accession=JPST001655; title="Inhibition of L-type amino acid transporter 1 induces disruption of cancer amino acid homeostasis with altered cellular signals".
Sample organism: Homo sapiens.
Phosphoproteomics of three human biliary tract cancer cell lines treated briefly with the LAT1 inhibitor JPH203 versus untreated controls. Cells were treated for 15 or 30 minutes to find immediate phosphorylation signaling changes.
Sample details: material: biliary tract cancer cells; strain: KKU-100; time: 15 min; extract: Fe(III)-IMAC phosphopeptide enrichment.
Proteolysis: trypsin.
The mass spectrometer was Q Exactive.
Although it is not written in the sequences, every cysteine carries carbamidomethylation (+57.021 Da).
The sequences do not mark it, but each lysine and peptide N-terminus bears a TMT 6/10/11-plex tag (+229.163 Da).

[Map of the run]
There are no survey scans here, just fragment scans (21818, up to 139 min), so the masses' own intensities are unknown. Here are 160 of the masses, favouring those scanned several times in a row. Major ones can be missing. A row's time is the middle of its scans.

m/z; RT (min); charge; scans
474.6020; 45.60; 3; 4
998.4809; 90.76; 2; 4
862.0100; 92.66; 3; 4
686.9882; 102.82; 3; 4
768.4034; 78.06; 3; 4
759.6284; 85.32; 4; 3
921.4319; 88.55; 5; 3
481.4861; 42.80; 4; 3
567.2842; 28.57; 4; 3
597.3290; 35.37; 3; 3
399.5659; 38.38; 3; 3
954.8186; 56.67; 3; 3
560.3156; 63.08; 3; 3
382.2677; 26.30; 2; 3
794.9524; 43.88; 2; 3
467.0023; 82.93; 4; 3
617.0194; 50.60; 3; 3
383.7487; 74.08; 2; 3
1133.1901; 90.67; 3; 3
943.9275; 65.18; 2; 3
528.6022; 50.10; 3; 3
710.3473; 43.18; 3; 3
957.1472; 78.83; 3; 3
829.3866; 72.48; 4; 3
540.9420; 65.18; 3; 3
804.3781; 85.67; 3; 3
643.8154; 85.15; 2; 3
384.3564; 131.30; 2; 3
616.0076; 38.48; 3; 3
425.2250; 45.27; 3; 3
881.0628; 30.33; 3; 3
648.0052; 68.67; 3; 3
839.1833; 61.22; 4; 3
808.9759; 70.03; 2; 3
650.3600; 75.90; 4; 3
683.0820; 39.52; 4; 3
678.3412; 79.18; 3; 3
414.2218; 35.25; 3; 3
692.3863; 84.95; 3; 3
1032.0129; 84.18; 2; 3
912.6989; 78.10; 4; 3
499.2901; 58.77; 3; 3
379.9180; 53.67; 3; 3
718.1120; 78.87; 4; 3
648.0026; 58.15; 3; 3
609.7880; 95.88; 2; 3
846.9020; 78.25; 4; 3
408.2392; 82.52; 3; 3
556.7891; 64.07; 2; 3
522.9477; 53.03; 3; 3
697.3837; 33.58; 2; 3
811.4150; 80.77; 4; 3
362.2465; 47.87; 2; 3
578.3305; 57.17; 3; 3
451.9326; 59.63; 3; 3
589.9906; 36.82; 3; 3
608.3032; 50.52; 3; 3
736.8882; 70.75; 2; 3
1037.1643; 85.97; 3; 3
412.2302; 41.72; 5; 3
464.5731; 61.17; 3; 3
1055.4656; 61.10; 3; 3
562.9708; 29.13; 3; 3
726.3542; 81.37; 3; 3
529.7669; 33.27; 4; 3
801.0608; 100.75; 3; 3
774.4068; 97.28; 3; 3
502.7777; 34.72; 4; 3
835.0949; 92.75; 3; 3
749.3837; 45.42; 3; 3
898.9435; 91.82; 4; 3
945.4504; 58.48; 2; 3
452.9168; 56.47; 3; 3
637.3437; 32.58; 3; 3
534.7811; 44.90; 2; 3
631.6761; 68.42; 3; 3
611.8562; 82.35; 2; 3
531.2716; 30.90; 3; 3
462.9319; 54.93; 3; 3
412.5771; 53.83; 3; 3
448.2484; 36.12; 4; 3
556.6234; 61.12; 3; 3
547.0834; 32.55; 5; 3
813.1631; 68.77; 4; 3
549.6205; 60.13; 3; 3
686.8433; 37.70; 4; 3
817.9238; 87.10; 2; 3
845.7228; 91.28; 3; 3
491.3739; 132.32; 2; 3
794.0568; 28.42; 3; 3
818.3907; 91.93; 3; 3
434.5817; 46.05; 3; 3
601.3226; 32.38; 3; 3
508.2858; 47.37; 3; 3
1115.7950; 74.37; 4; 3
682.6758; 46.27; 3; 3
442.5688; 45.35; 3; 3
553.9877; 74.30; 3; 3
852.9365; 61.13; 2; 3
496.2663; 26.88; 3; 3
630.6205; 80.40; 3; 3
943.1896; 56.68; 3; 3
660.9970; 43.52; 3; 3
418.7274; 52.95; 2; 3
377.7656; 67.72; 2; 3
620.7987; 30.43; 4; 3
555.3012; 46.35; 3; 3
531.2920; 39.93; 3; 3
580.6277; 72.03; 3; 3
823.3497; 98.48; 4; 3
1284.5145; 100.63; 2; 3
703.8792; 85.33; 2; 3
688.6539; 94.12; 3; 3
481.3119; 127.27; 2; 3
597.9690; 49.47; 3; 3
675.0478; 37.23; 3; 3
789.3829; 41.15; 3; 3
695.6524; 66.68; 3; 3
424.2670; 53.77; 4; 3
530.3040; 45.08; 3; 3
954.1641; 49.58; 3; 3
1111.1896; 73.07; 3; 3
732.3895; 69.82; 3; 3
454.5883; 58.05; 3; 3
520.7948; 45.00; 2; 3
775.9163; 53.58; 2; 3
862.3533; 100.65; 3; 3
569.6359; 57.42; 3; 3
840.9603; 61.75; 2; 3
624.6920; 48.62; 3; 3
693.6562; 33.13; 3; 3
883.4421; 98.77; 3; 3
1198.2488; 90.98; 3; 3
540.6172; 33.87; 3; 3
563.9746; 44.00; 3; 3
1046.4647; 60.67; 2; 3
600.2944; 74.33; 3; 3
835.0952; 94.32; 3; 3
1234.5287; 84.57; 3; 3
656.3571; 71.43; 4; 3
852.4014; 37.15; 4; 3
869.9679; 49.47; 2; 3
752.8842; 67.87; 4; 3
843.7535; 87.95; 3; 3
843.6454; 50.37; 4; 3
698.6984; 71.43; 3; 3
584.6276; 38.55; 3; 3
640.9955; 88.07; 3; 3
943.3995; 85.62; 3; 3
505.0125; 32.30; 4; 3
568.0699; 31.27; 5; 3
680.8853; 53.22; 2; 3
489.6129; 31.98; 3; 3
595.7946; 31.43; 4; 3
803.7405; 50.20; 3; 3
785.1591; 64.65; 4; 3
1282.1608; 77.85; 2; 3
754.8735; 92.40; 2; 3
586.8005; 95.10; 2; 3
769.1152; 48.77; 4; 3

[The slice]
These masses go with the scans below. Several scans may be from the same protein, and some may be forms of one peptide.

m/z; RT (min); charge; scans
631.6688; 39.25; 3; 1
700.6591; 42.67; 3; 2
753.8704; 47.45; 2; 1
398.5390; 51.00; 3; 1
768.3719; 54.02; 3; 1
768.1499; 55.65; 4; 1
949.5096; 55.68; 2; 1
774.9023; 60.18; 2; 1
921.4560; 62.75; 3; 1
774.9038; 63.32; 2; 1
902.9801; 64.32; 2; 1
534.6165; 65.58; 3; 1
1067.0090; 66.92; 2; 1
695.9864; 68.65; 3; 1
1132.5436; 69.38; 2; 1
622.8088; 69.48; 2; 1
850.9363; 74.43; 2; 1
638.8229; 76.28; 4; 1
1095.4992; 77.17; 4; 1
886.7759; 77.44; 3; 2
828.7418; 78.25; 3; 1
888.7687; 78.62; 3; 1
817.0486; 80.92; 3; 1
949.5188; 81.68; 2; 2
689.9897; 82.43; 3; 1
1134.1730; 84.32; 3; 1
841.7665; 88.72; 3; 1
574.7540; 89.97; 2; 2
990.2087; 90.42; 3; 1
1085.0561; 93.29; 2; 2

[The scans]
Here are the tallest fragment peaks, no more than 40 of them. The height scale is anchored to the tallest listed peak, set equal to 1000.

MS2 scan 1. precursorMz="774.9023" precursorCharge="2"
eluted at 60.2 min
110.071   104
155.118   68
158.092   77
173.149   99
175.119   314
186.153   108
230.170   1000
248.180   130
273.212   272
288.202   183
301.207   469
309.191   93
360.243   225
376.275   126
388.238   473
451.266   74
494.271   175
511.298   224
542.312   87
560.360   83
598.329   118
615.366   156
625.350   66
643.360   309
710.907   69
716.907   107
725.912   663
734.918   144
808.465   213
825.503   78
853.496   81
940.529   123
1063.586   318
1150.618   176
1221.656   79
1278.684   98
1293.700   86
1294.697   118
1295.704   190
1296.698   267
ID: ASPGTPLSPGS(ph)LR
P(correct): 98%
Fragment ions: {"230.170": "whole tag", "725.912": "p-H3PO4++", "388.238": "b2", "301.207": "b1", "1063.586": "y11-H3PO4", "175.119": "y1", "643.360": "b5", "273.212": "a1", "360.243": "a2", "511.298": "y5-H3PO4", "808.465": "y8-H3PO4", "288.202": "y2", "1150.618": "y12-H3PO4", "615.366": "a5", "940.529": "b8", "598.329": "y6-H3PO4", "542.312": "b4", "853.496": "b7", "825.503": "a7", "158.092": "y1-NH3", "625.350": "b5-H2O"}

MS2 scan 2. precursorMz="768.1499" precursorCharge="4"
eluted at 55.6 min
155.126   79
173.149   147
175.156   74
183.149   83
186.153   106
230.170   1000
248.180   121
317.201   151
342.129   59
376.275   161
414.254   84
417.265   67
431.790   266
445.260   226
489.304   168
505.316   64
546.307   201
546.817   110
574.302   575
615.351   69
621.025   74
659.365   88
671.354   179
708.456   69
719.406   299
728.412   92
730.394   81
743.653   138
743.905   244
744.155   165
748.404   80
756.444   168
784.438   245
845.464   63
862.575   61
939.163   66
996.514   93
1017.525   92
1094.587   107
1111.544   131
ID: SQEPIPDDQKVS(ph)DDDKEK
P(correct): 99%
Fragment ions: {"230.170": "whole tag", "574.302": "b3", "431.790": "y3++", "784.438": "b5", "743.905": "p-H3PO4++++ 13C", "445.260": "b2", "546.307": "a3", "671.354": "b4", "489.304": "y4++", "756.444": "a5", "744.155": "p-H3PO4++++ 13C2", "376.275": "y1", "317.201": "b1", "743.653": "p-H3PO4++++", "1111.544": "b8", "546.817": "y5++", "1094.587": "y13-H3PO4++", "996.514": "b7", "417.265": "a2", "505.316": "y2", "862.575": "y3"}

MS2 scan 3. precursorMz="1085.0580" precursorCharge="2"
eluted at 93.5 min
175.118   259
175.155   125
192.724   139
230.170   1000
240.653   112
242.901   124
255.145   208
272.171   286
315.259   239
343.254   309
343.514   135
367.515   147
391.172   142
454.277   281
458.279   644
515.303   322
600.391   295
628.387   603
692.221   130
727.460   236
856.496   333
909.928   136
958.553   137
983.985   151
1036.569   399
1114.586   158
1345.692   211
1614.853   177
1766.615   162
ID: LDGLVETPTGYIES(ph)LPR
P(correct): 90%
Fragment ions: {"230.170": "whole tag", "458.279": "b2", "628.387": "b4", "856.496": "b6", "515.303": "b3", "343.254": "b1", "600.391": "a4", "272.171": "y2", "454.277": "y4-H3PO4", "175.118": "y1", "315.259": "a1", "727.460": "b5", "255.145": "y2-NH3", "1114.586": "y10-H3PO4"}

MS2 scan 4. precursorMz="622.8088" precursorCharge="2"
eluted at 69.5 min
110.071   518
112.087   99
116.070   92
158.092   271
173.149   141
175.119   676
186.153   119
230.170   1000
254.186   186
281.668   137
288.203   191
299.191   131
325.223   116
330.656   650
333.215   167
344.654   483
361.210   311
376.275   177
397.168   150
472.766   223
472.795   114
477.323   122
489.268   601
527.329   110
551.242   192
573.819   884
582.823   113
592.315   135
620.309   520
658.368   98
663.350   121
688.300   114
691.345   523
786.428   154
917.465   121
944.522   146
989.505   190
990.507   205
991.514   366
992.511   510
ID: MQMAVS(ph)LR
P(correct): 99%
Fragment ions: {"230.170": "whole tag", "573.819": "p-H3PO4++", "175.119": "y1", "489.268": "b2", "691.345": "b4", "620.309": "b3", "361.210": "b1", "158.092": "y1-NH3", "288.203": "y2", "333.215": "a1", "786.428": "y7-H3PO4", "592.315": "a3", "663.350": "a4", "527.329": "y5-H3PO4", "112.087": "Imm-R-NH3", "658.368": "y6-H3PO4"}

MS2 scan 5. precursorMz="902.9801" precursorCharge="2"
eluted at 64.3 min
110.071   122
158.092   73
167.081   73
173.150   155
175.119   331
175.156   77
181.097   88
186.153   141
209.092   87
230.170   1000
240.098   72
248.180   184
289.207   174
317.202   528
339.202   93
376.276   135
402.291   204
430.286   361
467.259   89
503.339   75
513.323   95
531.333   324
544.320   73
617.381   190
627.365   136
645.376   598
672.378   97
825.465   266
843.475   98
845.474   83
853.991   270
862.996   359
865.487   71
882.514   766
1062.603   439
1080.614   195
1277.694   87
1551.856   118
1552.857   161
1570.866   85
ID: SLTNPT(ph)PIQQQLR
P(correct): 99%
Fragment ions: {"230.170": "whole tag", "882.514": "y7", "645.376": "b4", "317.202": "b1", "1062.603": "y9-H3PO4", "430.286": "b2", "175.119": "y1", "531.333": "b3", "853.991": "p-H3PO4++", "825.465": "b6-H3PO4", "402.291": "a2", "617.381": "a4", "289.207": "a1", "627.365": "b4-H2O", "672.378": "y5", "513.323": "b3-H2O", "339.202": "int(PIQ)", "467.259": "int(PIQQ)", "1277.694": "y11-H3PO4", "503.339": "a3", "544.320": "y4", "158.092": "y1-NH3", "865.487": "y7-NH3"}

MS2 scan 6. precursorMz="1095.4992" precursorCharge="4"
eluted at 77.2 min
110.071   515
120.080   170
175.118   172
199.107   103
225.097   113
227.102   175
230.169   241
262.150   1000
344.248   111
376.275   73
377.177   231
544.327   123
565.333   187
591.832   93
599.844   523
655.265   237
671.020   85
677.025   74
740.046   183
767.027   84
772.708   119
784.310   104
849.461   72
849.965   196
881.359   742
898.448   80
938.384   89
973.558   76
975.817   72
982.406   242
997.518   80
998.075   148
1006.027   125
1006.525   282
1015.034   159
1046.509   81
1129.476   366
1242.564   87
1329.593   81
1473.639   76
ID: RTQGTSLRS(ph)PVSFS(ph)PTDHSLSTSSGSSIFTPEYDDSR
P(correct): 15%
Could also be: RTQGTSLRS(ph)PVSFSPTDHSLSTSS(ph)GSSIFTPEYDDSR (confidence 15%); RTQGTSLRS(ph)PVSFSPTDHSLS(ph)TSSGSSIFTPEYDDSR (confidence 15%); RTQGTSLRS(ph)PVSFSPTDHSLSTS(ph)SGSSIFTPEYDDSR (confidence 10%)
The doubt is over which residue is modified.
Fragment ions, taking the likeliest candidate: {"262.150": "y2", "881.359": "y7", "599.844": "b9-H3PO4++", "110.071": "Imm-H", "1129.476": "y9", "982.406": "y8", "230.169": "whole tag", "655.265": "y5", "377.177": "y3", "565.333": "b8++", "227.102": "int(PE)", "175.118": "y1", "120.080": "Imm-F", "225.097": "int(HS)", "784.310": "y6", "199.107": "int(PT)", "1242.564": "y10", "1329.593": "y11", "898.448": "b14-H3PO4++", "1473.639": "y13", "973.558": "b7"}

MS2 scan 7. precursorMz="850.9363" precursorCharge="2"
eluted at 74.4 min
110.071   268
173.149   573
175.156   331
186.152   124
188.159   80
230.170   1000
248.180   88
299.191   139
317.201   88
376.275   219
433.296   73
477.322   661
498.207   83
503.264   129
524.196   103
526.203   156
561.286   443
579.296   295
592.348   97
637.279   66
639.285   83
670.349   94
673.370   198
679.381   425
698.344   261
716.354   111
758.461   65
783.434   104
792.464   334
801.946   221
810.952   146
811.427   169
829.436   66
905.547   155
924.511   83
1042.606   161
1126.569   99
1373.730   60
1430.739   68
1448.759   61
ID: S(ph)FDHLISDTK
P(correct): 99%
Fragment ions: {"230.170": "whole tag", "477.322": "y2", "561.286": "b3-H3PO4", "679.381": "y4", "792.464": "y5", "110.071": "Imm-H", "698.344": "b4-H3PO4", "801.946": "p-H3PO4++", "376.275": "y1", "811.427": "b5-H3PO4", "1042.606": "y7", "905.547": "y6", "1126.569": "b8-H3PO4", "592.348": "y3", "924.511": "b6-H3PO4"}

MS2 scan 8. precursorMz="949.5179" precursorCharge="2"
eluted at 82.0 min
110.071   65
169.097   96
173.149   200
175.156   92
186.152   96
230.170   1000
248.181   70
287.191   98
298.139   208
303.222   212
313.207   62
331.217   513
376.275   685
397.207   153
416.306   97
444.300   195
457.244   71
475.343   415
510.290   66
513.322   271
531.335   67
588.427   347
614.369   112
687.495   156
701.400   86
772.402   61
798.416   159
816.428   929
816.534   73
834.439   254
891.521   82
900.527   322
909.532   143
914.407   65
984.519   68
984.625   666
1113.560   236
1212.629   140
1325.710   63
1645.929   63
ID: TIST(ph)SDPAEVLVK
P(correct): 45%
Could also be: TISTS(ph)DPAEVLVK (confidence 40%); TIS(ph)TSDPAEVLVK (confidence 10%)
The doubt is over which residue is modified.
Fragment ions, taking the likeliest candidate: {"230.170": "whole tag", "816.428": "b6-H3PO4", "376.275": "y1", "984.625": "y7", "331.217": "b1", "475.343": "y2", "588.427": "y3", "900.527": "p-H3PO4++", "513.322": "b3-H2O", "1113.560": "b9-H3PO4", "303.222": "a1", "298.139": "int(PAE)", "444.300": "b2", "687.495": "y4", "397.207": "int(PAEV)", "1212.629": "b10-H3PO4", "614.369": "b4-H3PO4", "416.306": "a2", "169.097": "int(PA)", "701.400": "b5-H3PO4", "816.534": "y5", "984.519": "b8-H3PO4", "531.335": "b3", "510.290": "int(PAEVL)", "914.407": "b6", "1325.710": "b11-H3PO4"}

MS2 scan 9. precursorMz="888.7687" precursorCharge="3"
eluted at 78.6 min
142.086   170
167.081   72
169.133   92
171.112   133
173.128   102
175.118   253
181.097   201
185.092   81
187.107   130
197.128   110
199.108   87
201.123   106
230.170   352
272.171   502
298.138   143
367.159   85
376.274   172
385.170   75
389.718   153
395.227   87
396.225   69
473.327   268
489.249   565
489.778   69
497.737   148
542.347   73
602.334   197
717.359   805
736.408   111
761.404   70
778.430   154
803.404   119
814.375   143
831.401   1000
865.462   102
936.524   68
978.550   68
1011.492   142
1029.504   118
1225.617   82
ID: GSDIDNPTLTVMDISPPSRS(ph)PR
P(correct): 90%
Could also be: GSDIDNPTLTVMDISPPS(ph)RSPR (confidence 5%)
The doubt is over which residue is modified.
Fragment ions, taking the likeliest candidate: {"831.401": "b6", "717.359": "b5", "489.249": "b3", "272.171": "y2", "230.170": "whole tag", "175.118": "y1", "181.097": "int(PT-H2O)", "602.334": "b4", "778.430": "y7-H3PO4", "389.718": "y7-H3PO4++", "298.138": "y4++", "814.375": "b6-NH3", "1011.492": "b8-H2O", "171.112": "int(PT-CO)", "803.404": "a6", "1029.504": "b8", "201.123": "int(TV)", "173.128": "int(TV-CO)", "865.462": "y8-H3PO4", "199.108": "int(PT)", "395.227": "int(ISPP)", "1225.617": "b10-H2O", "185.092": "int(SP)", "167.081": "int(SP-H2O)", "489.778": "y9-H3PO4++", "978.550": "y9-H3PO4"}

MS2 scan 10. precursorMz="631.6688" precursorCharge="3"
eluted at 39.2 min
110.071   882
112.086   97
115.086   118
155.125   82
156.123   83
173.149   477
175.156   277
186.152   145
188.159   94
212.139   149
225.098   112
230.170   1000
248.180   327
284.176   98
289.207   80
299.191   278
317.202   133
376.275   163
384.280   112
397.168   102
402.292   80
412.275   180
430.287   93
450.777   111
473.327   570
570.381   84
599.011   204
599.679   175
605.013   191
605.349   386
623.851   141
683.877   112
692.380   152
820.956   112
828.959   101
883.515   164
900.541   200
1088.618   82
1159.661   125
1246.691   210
ID: S(ph)IHSASTPSSRPK
P(correct): 98%
Fragment ions: {"230.170": "whole tag", "110.071": "Imm-H", "473.327": "y2", "1246.691": "y10", "599.011": "p-H3PO4+++", "900.541": "y6", "412.275": "b2-H3PO4", "883.515": "y6-NH3", "376.275": "y1", "692.380": "y11++", "623.851": "y10++", "1159.661": "y9", "225.098": "int(HS)", "450.777": "y6++", "397.168": "b1", "112.086": "Imm-R-NH3", "1088.618": "y8"}

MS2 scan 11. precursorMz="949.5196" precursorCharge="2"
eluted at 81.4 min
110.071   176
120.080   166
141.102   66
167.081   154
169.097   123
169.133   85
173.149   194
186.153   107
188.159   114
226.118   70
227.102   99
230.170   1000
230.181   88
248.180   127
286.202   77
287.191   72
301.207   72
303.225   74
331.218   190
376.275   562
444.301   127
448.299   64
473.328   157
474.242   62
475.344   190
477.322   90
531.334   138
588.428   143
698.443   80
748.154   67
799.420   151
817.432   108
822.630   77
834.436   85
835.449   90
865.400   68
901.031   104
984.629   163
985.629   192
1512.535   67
ID: TISTS(ph)DPAEVLVK
P(correct): 50%
Could also be: TIST(ph)SDPAEVLVK (confidence 45%)
The doubt is over which residue is modified.
Fragment ions, taking the likeliest candidate: {"230.170": "whole tag", "376.275": "y1", "985.629": "y7 13C", "331.218": "b1", "475.344": "y2", "984.629": "y7", "588.428": "y3", "531.334": "b3", "444.301": "b2", "303.225": "a1"}

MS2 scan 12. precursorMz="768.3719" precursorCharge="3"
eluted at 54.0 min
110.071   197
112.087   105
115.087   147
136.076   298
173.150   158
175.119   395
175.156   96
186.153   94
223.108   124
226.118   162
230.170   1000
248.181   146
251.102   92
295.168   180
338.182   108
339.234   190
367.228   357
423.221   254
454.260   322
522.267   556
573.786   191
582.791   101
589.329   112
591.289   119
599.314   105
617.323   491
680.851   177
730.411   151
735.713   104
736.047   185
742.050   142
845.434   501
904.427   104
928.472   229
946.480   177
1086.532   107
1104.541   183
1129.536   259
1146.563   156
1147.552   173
ID: HSYIDTIPQSSRS(ph)PSYR
P(correct): 95%
Fragment ions: {"230.170": "whole tag", "522.267": "y4", "845.434": "b5", "617.323": "b3", "175.119": "y1", "367.228": "b1", "454.260": "b2", "136.076": "Imm-Y", "423.221": "b5++", "928.472": "b6-H2O", "110.071": "Imm-H", "573.786": "y10-H3PO4++", "339.234": "a1", "736.047": "p-H3PO4+++ 13C", "946.480": "b6", "680.851": "y12-H3PO4++", "226.118": "int(PQ)", "1146.563": "y10-H3PO4", "730.411": "b4", "223.108": "int(SY-CO)", "591.289": "y5-H3PO4", "589.329": "a3", "338.182": "y2", "599.314": "b3-H2O", "112.087": "Imm-R-NH3", "735.713": "p-H3PO4+++", "251.102": "int(SY)"}

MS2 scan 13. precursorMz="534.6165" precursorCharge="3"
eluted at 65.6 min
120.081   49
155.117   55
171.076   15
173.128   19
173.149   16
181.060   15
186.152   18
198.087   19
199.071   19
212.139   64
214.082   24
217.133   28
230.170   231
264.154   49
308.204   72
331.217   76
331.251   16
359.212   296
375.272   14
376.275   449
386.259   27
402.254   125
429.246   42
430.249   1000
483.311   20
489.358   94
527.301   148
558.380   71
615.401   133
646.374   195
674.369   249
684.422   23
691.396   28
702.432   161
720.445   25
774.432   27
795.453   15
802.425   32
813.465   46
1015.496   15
ID: EAPFQSGS(ph)LK
P(correct): 98%
Fragment ions: {"430.249": "b2", "376.275": "y1", "359.212": "b1", "674.369": "b4", "230.170": "whole tag", "646.374": "a4", "702.432": "y5-H3PO4", "527.301": "b3", "615.401": "y4-H3PO4", "402.254": "a2", "489.358": "y2", "331.217": "a1", "308.204": "y4-H3PO4++", "558.380": "y3-H3PO4", "120.081": "Imm-F", "802.425": "b5", "774.432": "a5", "1015.496": "b8-H3PO4"}

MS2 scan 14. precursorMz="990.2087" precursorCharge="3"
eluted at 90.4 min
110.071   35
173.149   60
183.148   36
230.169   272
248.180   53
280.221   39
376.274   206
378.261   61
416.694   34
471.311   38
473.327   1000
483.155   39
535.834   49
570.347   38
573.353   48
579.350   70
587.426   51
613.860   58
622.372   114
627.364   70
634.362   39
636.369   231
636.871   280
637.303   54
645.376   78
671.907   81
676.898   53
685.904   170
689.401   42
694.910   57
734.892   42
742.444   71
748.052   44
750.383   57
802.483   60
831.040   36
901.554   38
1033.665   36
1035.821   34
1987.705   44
ID: KVS(ph)VSESNVLLDEEVLTDPK
P(correct): 90%
Could also be: KVSVS(ph)ESNVLLDEEVLTDPK (confidence 5%)
The doubt is over which residue is modified.
Fragment ions, taking the likeliest candidate: {"473.327": "y2", "636.871": "b8-H3PO4++ 13C", "230.169": "whole tag", "636.369": "b8-H3PO4++", "376.274": "y1", "685.904": "b9-H3PO4++", "742.444": "b10-H3PO4++", "579.350": "b7-H3PO4++", "378.261": "b3-H3PO4++", "802.483": "y5", "587.426": "b1", "535.834": "b6-H3PO4++", "734.892": "b9++", "689.401": "y4", "471.311": "b5-H3PO4++", "901.554": "y6", "570.347": "y3-H2O"}

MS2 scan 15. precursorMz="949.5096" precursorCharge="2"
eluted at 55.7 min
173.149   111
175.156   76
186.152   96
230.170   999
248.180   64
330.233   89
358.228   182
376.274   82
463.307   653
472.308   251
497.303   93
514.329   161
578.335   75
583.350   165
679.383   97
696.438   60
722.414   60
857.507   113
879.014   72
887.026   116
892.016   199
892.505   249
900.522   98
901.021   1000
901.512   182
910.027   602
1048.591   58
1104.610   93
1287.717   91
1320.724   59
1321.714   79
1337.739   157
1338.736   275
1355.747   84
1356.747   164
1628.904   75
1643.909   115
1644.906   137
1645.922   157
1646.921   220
ID: QRS(ph)LGPSLATDKS
P(correct): 98%
Fragment ions: {"230.170": "whole tag", "463.307": "y2", "358.228": "b1", "583.350": "b3-H3PO4", "514.329": "b2", "1337.739": "b11-H3PO4", "900.522": "p-H3PO4++", "679.383": "y4", "1104.610": "y9", "497.303": "b2-NH3", "330.233": "a1", "578.335": "y3", "696.438": "b4-H3PO4"}

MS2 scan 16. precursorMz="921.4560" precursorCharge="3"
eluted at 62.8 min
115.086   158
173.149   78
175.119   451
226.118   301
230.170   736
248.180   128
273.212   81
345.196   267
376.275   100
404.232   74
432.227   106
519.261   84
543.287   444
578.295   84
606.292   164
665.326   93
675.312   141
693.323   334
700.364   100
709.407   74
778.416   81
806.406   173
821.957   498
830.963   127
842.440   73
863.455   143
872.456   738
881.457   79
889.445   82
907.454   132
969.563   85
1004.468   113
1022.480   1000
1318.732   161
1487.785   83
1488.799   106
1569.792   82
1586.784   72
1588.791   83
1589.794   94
ID: DSSSSLTDPQVSYVKS(ph)PAAER
P(correct): 98%
Fragment ions: {"1022.480": "b8", "230.170": "whole tag", "821.957": "y13-H3PO4++", "175.119": "y1", "543.287": "y5", "693.323": "b5", "226.118": "int(PQ)", "345.196": "b1", "806.406": "b6", "606.292": "b4", "1318.732": "y10-H3PO4", "675.312": "b5-H2O", "907.454": "b7", "1004.468": "b8-H2O", "432.227": "b2", "665.326": "a5", "969.563": "y7-H3PO4", "519.261": "b3", "578.295": "a4", "889.445": "b7-H2O", "778.416": "a6", "404.232": "a2", "709.407": "y11-H3PO4++"}

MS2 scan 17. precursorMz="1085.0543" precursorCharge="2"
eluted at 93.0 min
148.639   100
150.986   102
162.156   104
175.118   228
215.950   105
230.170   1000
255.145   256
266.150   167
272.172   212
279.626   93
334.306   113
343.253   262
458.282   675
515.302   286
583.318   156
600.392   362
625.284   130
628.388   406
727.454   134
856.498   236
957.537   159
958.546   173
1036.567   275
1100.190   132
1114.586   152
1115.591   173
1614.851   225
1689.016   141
Same precursor as scan 3. The peaks in common include scan 3's b1, b2, b3, b4, b5, b6, y1 and y2.
ID: LDGLVETPTGYIES(ph)LPR
P(correct): 75%
Could also be: LDGLVETPT(ph)GYIESLPR (confidence 25%)
The doubt is over which residue is modified.
Fragment ions, taking the likeliest candidate: {"230.170": "whole tag", "458.282": "b2", "628.388": "b4", "600.392": "a4", "515.302": "b3", "343.253": "b1", "255.145": "y2-NH3", "856.498": "b6", "175.118": "y1", "272.172": "y2", "958.546": "b7 13C", "1115.591": "y10-H3PO4 13C", "957.537": "b7", "583.318": "y5-H3PO4", "1114.586": "y10-H3PO4", "727.454": "b5"}

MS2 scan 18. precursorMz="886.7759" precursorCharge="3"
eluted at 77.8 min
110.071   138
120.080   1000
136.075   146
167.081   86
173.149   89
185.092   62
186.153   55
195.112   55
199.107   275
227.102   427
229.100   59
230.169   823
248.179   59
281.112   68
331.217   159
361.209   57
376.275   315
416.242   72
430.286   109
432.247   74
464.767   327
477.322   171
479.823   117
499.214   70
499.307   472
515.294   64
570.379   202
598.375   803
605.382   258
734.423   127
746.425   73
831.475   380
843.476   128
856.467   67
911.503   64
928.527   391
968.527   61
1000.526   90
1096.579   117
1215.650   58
ID: TVS(ph)VPSEGQFPEYPPEGATK
P(correct): 98%
Fragment ions: {"120.080": "Imm-F", "230.169": "whole tag", "598.375": "b4-H3PO4", "499.307": "b3-H3PO4", "227.102": "int(PE)", "928.527": "y7", "831.475": "y6", "464.767": "y7++", "376.275": "y1", "199.107": "int(PE-CO)", "605.382": "y4", "477.322": "y2", "331.217": "b1", "136.075": "Imm-Y", "734.423": "y5", "1096.579": "b9-H3PO4", "430.286": "b2", "167.081": "int(PS-H2O)", "416.242": "y6++", "499.214": "int(PSEGQ)", "911.503": "b7-H3PO4", "185.092": "int(PS)", "968.527": "b8-H3PO4", "195.112": "int(PP)"}

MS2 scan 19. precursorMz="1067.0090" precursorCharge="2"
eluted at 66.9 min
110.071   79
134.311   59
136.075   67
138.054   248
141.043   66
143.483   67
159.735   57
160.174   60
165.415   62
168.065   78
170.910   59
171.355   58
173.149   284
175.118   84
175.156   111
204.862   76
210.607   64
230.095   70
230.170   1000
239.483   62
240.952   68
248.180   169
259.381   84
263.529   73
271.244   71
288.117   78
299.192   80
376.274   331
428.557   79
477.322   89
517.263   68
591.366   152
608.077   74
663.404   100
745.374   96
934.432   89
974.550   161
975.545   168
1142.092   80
ID: S(ph)MSLDMGQPSQANTK
P(correct): 75%
Could also be: SMS(ph)LDMGQPSQANTK (confidence 15%)
The doubt is over which residue is modified.
Fragment ions, taking the likeliest candidate: {"230.170": "whole tag", "376.274": "y1", "974.550": "y7", "591.366": "y3", "745.374": "b5-H3PO4", "477.322": "y2", "517.263": "b3-H3PO4"}

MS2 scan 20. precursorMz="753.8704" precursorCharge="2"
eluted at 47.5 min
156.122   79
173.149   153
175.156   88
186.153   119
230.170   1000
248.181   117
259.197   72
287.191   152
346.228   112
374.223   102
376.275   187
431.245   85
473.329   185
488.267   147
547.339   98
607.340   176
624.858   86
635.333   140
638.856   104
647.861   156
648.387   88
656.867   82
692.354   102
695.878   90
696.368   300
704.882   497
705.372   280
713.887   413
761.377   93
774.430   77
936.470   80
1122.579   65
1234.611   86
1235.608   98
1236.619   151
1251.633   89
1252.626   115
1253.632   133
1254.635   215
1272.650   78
ID: GSGGFGS(ph)TGKN
P(correct): 95%
Fragment ions: {"230.170": "whole tag", "704.882": "p-H3PO4++", "607.340": "a5", "287.191": "b1", "488.267": "b4", "635.333": "b5", "346.228": "a2", "638.856": "b10-H3PO4++", "374.223": "b2", "692.354": "b6", "547.339": "y3", "761.377": "b7-H3PO4", "648.387": "y4", "431.245": "b3", "774.430": "y6-H3PO4", "259.197": "a1", "1122.579": "y10-H3PO4"}

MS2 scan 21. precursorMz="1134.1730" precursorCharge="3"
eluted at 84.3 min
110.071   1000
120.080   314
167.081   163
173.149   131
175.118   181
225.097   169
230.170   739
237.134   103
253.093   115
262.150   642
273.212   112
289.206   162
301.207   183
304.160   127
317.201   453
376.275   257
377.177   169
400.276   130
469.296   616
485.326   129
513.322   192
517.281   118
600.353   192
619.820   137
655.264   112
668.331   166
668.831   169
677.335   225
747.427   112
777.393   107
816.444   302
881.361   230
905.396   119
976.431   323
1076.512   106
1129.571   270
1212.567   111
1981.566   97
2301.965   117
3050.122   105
ID: SPVSFS(ph)PTDHSLSTSSGSSIFTPEYDDSR selected as M+1
P(correct): 85%
Fragment ions: {"110.071": "Imm-H", "230.170": "whole tag", "262.150": "y2", "317.201": "b1", "120.080": "Imm-F", "816.444": "b6-H3PO4", "1129.571": "b9-H3PO4", "881.361": "y7", "677.335": "b11-H3PO4++", "513.322": "b3", "600.353": "b4", "175.118": "y1", "225.097": "int(HS)", "377.177": "y3", "289.206": "a1", "485.326": "a3", "253.093": "int(DH)", "655.264": "y5", "747.427": "b5", "777.393": "b13-H3PO4++"}

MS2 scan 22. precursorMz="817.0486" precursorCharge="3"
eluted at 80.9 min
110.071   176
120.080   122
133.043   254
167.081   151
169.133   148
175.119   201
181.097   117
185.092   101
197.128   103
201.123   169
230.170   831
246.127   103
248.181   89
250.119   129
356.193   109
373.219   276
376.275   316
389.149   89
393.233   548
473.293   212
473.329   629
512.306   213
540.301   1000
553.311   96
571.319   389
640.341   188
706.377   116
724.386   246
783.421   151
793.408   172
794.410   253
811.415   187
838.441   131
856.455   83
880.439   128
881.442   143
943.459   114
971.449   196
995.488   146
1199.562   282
ID: YFPSSCLDLNSPTS(ph)PTPTR
P(correct): 70%
Could also be: YFPSSCLDLNS(ph)PTSPTPTR (confidence 25%)
The doubt is over which residue is modified.
Fragment ions, taking the likeliest candidate: {"540.301": "b2", "230.170": "whole tag", "393.233": "b1", "571.319": "y5", "1199.562": "b8", "373.219": "y3", "133.043": "Imm-C(cam)", "724.386": "b4", "512.306": "a2", "175.119": "y1", "971.449": "b6", "640.341": "y6-H3PO4", "811.415": "b5", "793.408": "b5-H2O", "167.081": "int(PS-H2O)", "783.421": "a5", "838.441": "y8-H3PO4", "120.080": "Imm-F", "706.377": "b4-H2O", "943.459": "a6", "356.193": "y3-NH3", "185.092": "int(PS)", "553.311": "y5-H2O", "389.149": "int(CLD)"}

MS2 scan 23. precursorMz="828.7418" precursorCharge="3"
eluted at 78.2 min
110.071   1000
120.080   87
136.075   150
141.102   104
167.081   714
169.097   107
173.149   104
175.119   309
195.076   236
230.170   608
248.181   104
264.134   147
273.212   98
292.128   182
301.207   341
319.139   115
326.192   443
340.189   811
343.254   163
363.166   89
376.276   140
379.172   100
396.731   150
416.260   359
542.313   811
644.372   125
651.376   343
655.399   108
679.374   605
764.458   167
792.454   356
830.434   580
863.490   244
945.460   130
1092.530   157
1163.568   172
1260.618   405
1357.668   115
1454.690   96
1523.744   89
ID: APSGHLAPS(ph)PPAFDGELDLQR
P(correct): 99%
Fragment ions: {"110.071": "Imm-H", "340.189": "b5++", "542.313": "b4", "230.170": "whole tag", "679.374": "b5", "830.434": "y7", "1260.618": "y11", "416.260": "y3", "792.454": "b6", "651.376": "a5", "301.207": "b1", "175.119": "y1", "863.490": "b7", "1163.568": "y10", "764.458": "a6", "1092.530": "y9", "396.731": "b6++", "945.460": "y8", "644.372": "y5", "1357.668": "y12", "169.097": "int(AP)", "141.102": "int(AP-CO)", "379.172": "int(PSGH)", "273.212": "a1", "1523.744": "y14-H3PO4", "120.080": "Imm-F"}

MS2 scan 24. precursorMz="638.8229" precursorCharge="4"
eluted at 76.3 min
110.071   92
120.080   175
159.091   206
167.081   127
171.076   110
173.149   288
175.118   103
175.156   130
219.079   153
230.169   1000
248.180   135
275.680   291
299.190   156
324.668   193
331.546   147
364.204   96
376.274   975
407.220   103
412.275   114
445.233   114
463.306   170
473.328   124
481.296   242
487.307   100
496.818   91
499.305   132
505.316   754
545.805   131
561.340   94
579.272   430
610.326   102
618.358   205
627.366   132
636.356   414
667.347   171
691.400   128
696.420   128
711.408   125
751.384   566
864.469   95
ID: unidentified

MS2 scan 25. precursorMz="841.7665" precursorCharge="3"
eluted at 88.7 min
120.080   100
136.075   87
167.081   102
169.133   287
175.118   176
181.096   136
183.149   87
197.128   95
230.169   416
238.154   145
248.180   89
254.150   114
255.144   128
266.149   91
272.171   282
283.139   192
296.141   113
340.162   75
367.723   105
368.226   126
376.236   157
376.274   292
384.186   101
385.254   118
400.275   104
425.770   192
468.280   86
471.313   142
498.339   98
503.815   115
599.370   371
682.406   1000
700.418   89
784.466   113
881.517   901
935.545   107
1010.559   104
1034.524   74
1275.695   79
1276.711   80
ID: LGAQT(ph)PVGVS(ph)TLEPGQTLLPR
P(correct): 60%
Could also be: LGAQT(ph)PVGVST(ph)LEPGQTLLPR (confidence 40%)
The doubt is over which residue is modified.
Fragment ions, taking the likeliest candidate: {"682.406": "b5-H3PO4", "881.517": "y8", "230.169": "whole tag", "599.370": "b4", "169.133": "int(PV-CO)", "272.171": "y2", "283.139": "int(PGQ)", "175.118": "y1", "471.313": "b3", "255.144": "y2-NH3", "368.226": "y3-NH3", "385.254": "y3", "254.150": "int(PVG)", "784.466": "y7", "935.545": "b8-H3PO4", "1010.559": "y9", "400.275": "b2", "384.186": "int(PGQT)", "498.339": "y4", "197.128": "int(PV)"}

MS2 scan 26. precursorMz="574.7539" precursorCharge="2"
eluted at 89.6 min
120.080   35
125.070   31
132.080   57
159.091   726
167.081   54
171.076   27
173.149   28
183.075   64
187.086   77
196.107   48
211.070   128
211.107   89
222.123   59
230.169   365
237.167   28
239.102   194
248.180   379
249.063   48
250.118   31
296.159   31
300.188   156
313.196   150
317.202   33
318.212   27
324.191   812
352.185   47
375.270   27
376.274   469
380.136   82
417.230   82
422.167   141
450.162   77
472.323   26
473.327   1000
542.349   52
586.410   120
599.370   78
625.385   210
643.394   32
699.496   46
ID: no reliable match

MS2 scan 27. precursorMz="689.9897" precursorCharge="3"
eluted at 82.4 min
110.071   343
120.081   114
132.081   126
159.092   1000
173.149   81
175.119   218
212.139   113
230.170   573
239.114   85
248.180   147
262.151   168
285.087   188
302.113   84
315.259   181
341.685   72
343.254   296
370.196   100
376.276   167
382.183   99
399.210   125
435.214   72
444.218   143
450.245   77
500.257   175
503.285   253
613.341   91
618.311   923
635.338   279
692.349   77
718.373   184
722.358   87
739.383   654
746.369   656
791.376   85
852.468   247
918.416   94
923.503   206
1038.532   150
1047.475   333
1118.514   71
ID: ICDQWDALGS(ph)LTHSR
P(correct): 99%
Fragment ions: {"159.092": "Imm-W", "618.311": "b3", "746.369": "b4", "739.383": "y7-H3PO4", "230.170": "whole tag", "110.071": "Imm-H", "1047.475": "b6", "343.254": "b1", "503.285": "b2", "852.468": "y8-H3PO4", "175.119": "y1", "923.503": "y9-H3PO4", "718.373": "a4", "315.259": "a1", "500.257": "y4", "262.151": "y2", "1038.532": "y10-H3PO4", "399.210": "y3", "370.196": "y7-H3PO4++", "382.183": "y3-NH3", "613.341": "y5", "239.114": "int(TH)", "302.113": "int(WD)", "341.685": "y6-H3PO4++", "1118.514": "b7"}

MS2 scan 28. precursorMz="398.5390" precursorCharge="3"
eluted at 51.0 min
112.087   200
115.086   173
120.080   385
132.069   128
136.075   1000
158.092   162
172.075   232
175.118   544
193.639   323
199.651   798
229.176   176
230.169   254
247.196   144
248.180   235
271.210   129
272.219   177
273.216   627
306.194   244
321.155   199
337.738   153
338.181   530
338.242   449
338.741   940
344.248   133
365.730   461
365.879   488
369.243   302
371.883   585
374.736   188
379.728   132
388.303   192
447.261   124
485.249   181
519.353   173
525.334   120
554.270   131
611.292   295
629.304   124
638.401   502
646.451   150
ID: RVGS(ph)FYR
P(correct): 95%
Fragment ions: {"136.075": "Imm-Y", "175.118": "y1", "338.181": "y2", "365.879": "p-H3PO4+++", "120.080": "Imm-F", "193.639": "b1++", "611.292": "y5-H3PO4", "230.169": "whole tag", "306.194": "b4-H3PO4++", "112.087": "Imm-R-NH3", "321.155": "y2-NH3", "485.249": "y3", "158.092": "y1-NH3", "379.728": "b5-H3PO4++", "554.270": "y4-H3PO4", "525.334": "b3-NH3"}

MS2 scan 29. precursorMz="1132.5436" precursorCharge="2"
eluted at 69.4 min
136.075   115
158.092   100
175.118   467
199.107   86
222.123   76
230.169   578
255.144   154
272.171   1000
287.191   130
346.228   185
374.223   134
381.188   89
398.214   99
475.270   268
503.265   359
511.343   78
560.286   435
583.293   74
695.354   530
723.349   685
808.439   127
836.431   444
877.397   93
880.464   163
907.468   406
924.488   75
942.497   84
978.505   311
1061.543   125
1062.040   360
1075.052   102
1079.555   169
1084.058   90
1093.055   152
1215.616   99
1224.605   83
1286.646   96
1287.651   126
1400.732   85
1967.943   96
ID: GSEGYLAATYPTVGQTS(ph)PR
P(correct): 80%
Could also be: GSEGYLAATYPT(ph)VGQTSPR (confidence 10%); GSEGYLAATYPTVGQT(ph)SPR (confidence 5%)
The doubt is over which residue is modified.
Fragment ions, taking the likeliest candidate: {"272.171": "y2", "723.349": "b5", "230.169": "whole tag", "695.354": "a5", "175.118": "y1", "836.431": "b6", "560.286": "b4", "907.468": "b7", "503.265": "b3", "978.505": "b8", "475.270": "a3", "346.228": "a2", "1079.555": "b9", "255.144": "y2-NH3", "374.223": "b2", "287.191": "b1", "808.439": "a6", "1061.543": "b9-H2O", "136.075": "Imm-Y", "158.092": "y1-NH3", "199.107": "int(PT)", "1224.605": "b10-H2O", "924.488": "y9-H3PO4"}

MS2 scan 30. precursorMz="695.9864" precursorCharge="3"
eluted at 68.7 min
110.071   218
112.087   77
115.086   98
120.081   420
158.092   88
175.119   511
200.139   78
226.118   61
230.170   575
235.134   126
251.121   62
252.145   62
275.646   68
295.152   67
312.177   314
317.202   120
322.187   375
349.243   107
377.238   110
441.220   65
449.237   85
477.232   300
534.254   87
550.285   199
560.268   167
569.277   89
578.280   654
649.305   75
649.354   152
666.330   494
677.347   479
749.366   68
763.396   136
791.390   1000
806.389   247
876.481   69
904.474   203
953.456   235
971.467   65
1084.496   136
ID: SCTVNIMFGT(ph)PQEHR
P(correct): 99%
Fragment ions: {"791.390": "b5", "578.280": "b3", "230.170": "whole tag", "175.119": "y1", "666.330": "y5", "677.347": "b4", "120.081": "Imm-F", "312.177": "y2", "477.232": "b2", "806.389": "y7-H3PO4", "953.456": "y8-H3PO4", "110.071": "Imm-H", "904.474": "b6", "550.285": "a3", "560.268": "b3-H2O", "649.354": "a4", "1084.496": "y9-H3PO4", "763.396": "a5", "317.202": "b1", "569.277": "y4", "158.092": "y1-NH3", "449.237": "a2", "112.087": "Imm-R-NH3", "649.305": "y5-NH3", "876.481": "a6", "749.366": "y6-H3PO4", "295.152": "y2-NH3", "441.220": "y3", "226.118": "int(PQ)"}

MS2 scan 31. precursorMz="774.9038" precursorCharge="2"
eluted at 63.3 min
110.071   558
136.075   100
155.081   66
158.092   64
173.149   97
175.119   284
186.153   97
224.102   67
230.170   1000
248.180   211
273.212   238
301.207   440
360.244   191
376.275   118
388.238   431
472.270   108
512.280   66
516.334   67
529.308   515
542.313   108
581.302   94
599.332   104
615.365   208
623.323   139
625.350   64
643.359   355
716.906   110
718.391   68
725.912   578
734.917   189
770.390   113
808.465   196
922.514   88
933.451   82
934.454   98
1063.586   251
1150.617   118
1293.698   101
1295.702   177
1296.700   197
The same precursor as scan 1, but 3 min later. A modification may sit on another residue here, which would move the fragments between the two sites. Recurring here: scan 1's b1, b2, b4, b5 and y1.
ID: ASPGTPLS(ph)PGSLR
P(correct): 99%
Fragment ions: {"230.170": "whole tag", "725.912": "p-H3PO4++", "529.308": "y5", "301.207": "b1", "388.238": "b2", "643.359": "b5", "175.119": "y1", "1063.586": "y11-H3PO4", "273.212": "a1", "615.365": "a5", "808.465": "y8-H3PO4", "360.244": "a2", "1150.617": "y12-H3PO4", "542.313": "b4", "922.514": "b8-H3PO4", "512.280": "y5-NH3", "155.081": "int(PG)", "625.350": "b5-H2O", "158.092": "y1-NH3"}

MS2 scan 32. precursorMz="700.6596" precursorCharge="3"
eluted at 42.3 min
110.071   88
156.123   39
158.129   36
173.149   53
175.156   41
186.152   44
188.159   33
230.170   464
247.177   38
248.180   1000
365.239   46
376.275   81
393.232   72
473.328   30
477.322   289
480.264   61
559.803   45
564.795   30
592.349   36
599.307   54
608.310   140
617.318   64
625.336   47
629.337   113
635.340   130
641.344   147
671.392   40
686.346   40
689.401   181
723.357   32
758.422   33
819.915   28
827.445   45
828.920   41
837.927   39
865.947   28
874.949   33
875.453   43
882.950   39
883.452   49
ID: unidentified

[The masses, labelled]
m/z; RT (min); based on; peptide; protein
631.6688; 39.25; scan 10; S(ph)IHSASTPSSRPK; CDKL5
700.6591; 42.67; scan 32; not assigned; -
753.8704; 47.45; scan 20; GSGGFGS(ph)TGKN; DUT (or a close relative)
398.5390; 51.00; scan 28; RVGS(ph)FYR; CDKL5
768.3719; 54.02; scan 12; HSYIDTIPQSSRS(ph)PSYR; CDKL5
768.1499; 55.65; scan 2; SQEPIPDDQKVS(ph)DDDKEK; MTDH
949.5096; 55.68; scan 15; QRS(ph)LGPSLATDKS; TMX1
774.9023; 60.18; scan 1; ASPGTPLSPGS(ph)LR; SLCO4A1
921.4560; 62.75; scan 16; DSSSSLTDPQVSYVKS(ph)PAAER; FARP2
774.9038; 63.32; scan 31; ASPGTPLS(ph)PGSLR; SLCO4A1
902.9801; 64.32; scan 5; SLTNPT(ph)PIQQQLR; RASAL2 (or a close relative)
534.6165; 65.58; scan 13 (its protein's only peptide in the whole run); EAPFQSGS(ph)LK; RASSF8 (rests on one peptide)
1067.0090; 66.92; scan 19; S(ph)MSLDMGQPSQANTK (site uncertain); NF1
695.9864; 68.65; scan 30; SCTVNIMFGT(ph)PQEHR; NCOA5
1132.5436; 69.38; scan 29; GSEGYLAATYPTVGQTS(ph)PR (site uncertain); NF1
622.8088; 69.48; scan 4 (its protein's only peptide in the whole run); MQMAVS(ph)LR; OSMR (rests on one peptide)
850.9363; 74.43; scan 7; S(ph)FDHLISDTK; NF1
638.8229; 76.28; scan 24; not assigned; -
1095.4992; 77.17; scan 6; RTQGTSLRS(ph)PVSFS(ph)PTDHSLSTSSGSSIFTPEYDDSR (only a guess); MAP3K2, if the peptide is right
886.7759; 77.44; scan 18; TVS(ph)VPSEGQFPEYPPEGATK; RASAL2
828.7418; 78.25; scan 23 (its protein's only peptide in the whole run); APSGHLAPS(ph)PPAFDGELDLQR; ZNF219 (rests on one peptide)
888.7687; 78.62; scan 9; GSDIDNPTLTVMDISPPSRS(ph)PR (site uncertain); MAP3K2
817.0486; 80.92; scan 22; YFPSSCLDLNSPTS(ph)PTPTR (site uncertain); CDKL5
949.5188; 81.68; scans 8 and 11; TISTS(ph)DPAEVLVK (site uncertain); MTDH
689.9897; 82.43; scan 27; ICDQWDALGS(ph)LTHSR; ACTN4
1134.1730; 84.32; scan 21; SPVSFS(ph)PTDHSLSTSSGSSIFTPEYDDSR selected as M+1; MAP3K2
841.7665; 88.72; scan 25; LGAQT(ph)PVGVS(ph)TLEPGQTLLPR (site uncertain); FARP2
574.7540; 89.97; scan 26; not assigned; -
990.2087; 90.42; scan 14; KVS(ph)VSESNVLLDEEVLTDPK (site uncertain); NF1
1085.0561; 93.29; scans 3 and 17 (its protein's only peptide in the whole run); LDGLVETPTGYIES(ph)LPR; NAP1L1 (rests on one peptide)

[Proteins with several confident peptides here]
- Scans 2, 8 and 11: 2 peptides of Protein LYRIC (MTDH, Q86UE4). These scans cover residues 415-432 and 492-504 of its 582 residues.
- Scans 5 and 18: 2 peptides of Isoform 2 of Ras GTPase-activating protein nGAP (RASAL2, Q9UJF2-2). These scans cover residues 132-151 and 756-768 of its 1280 residues. 1 of the peptides could also come from a close relative.
- Scans 7, 14, 19 and 29: 4 peptides of Neurofibromin (NF1, P21359). These scans cover residues 2499-2517, 2521-2535, 2543-2552 and 2595-2614 of its 2839 residues.
- Scans 9 and 21: 2 peptides of Mitogen-activated protein kinase kinase kinase 2 (MAP3K2, Q9Y2U5). These scans cover residues 297-325 and 330-351 of its 619 residues. Scan 6 may belong here too.
- Scans 10, 12, 22 and 28: 4 peptides of Cyclin-dependent kinase-like 5 (CDKL5, O76039). These scans cover residues 467-483, 516-534, 711-717 and 807-819 of its 960 residues.
- Scans 16 and 25: 2 peptides of FERM, ARHGEF and pleckstrin domain-containing protein 2 (FARP2, O94887). These scans cover residues 18-38 and 424-444 of its 1054 residues.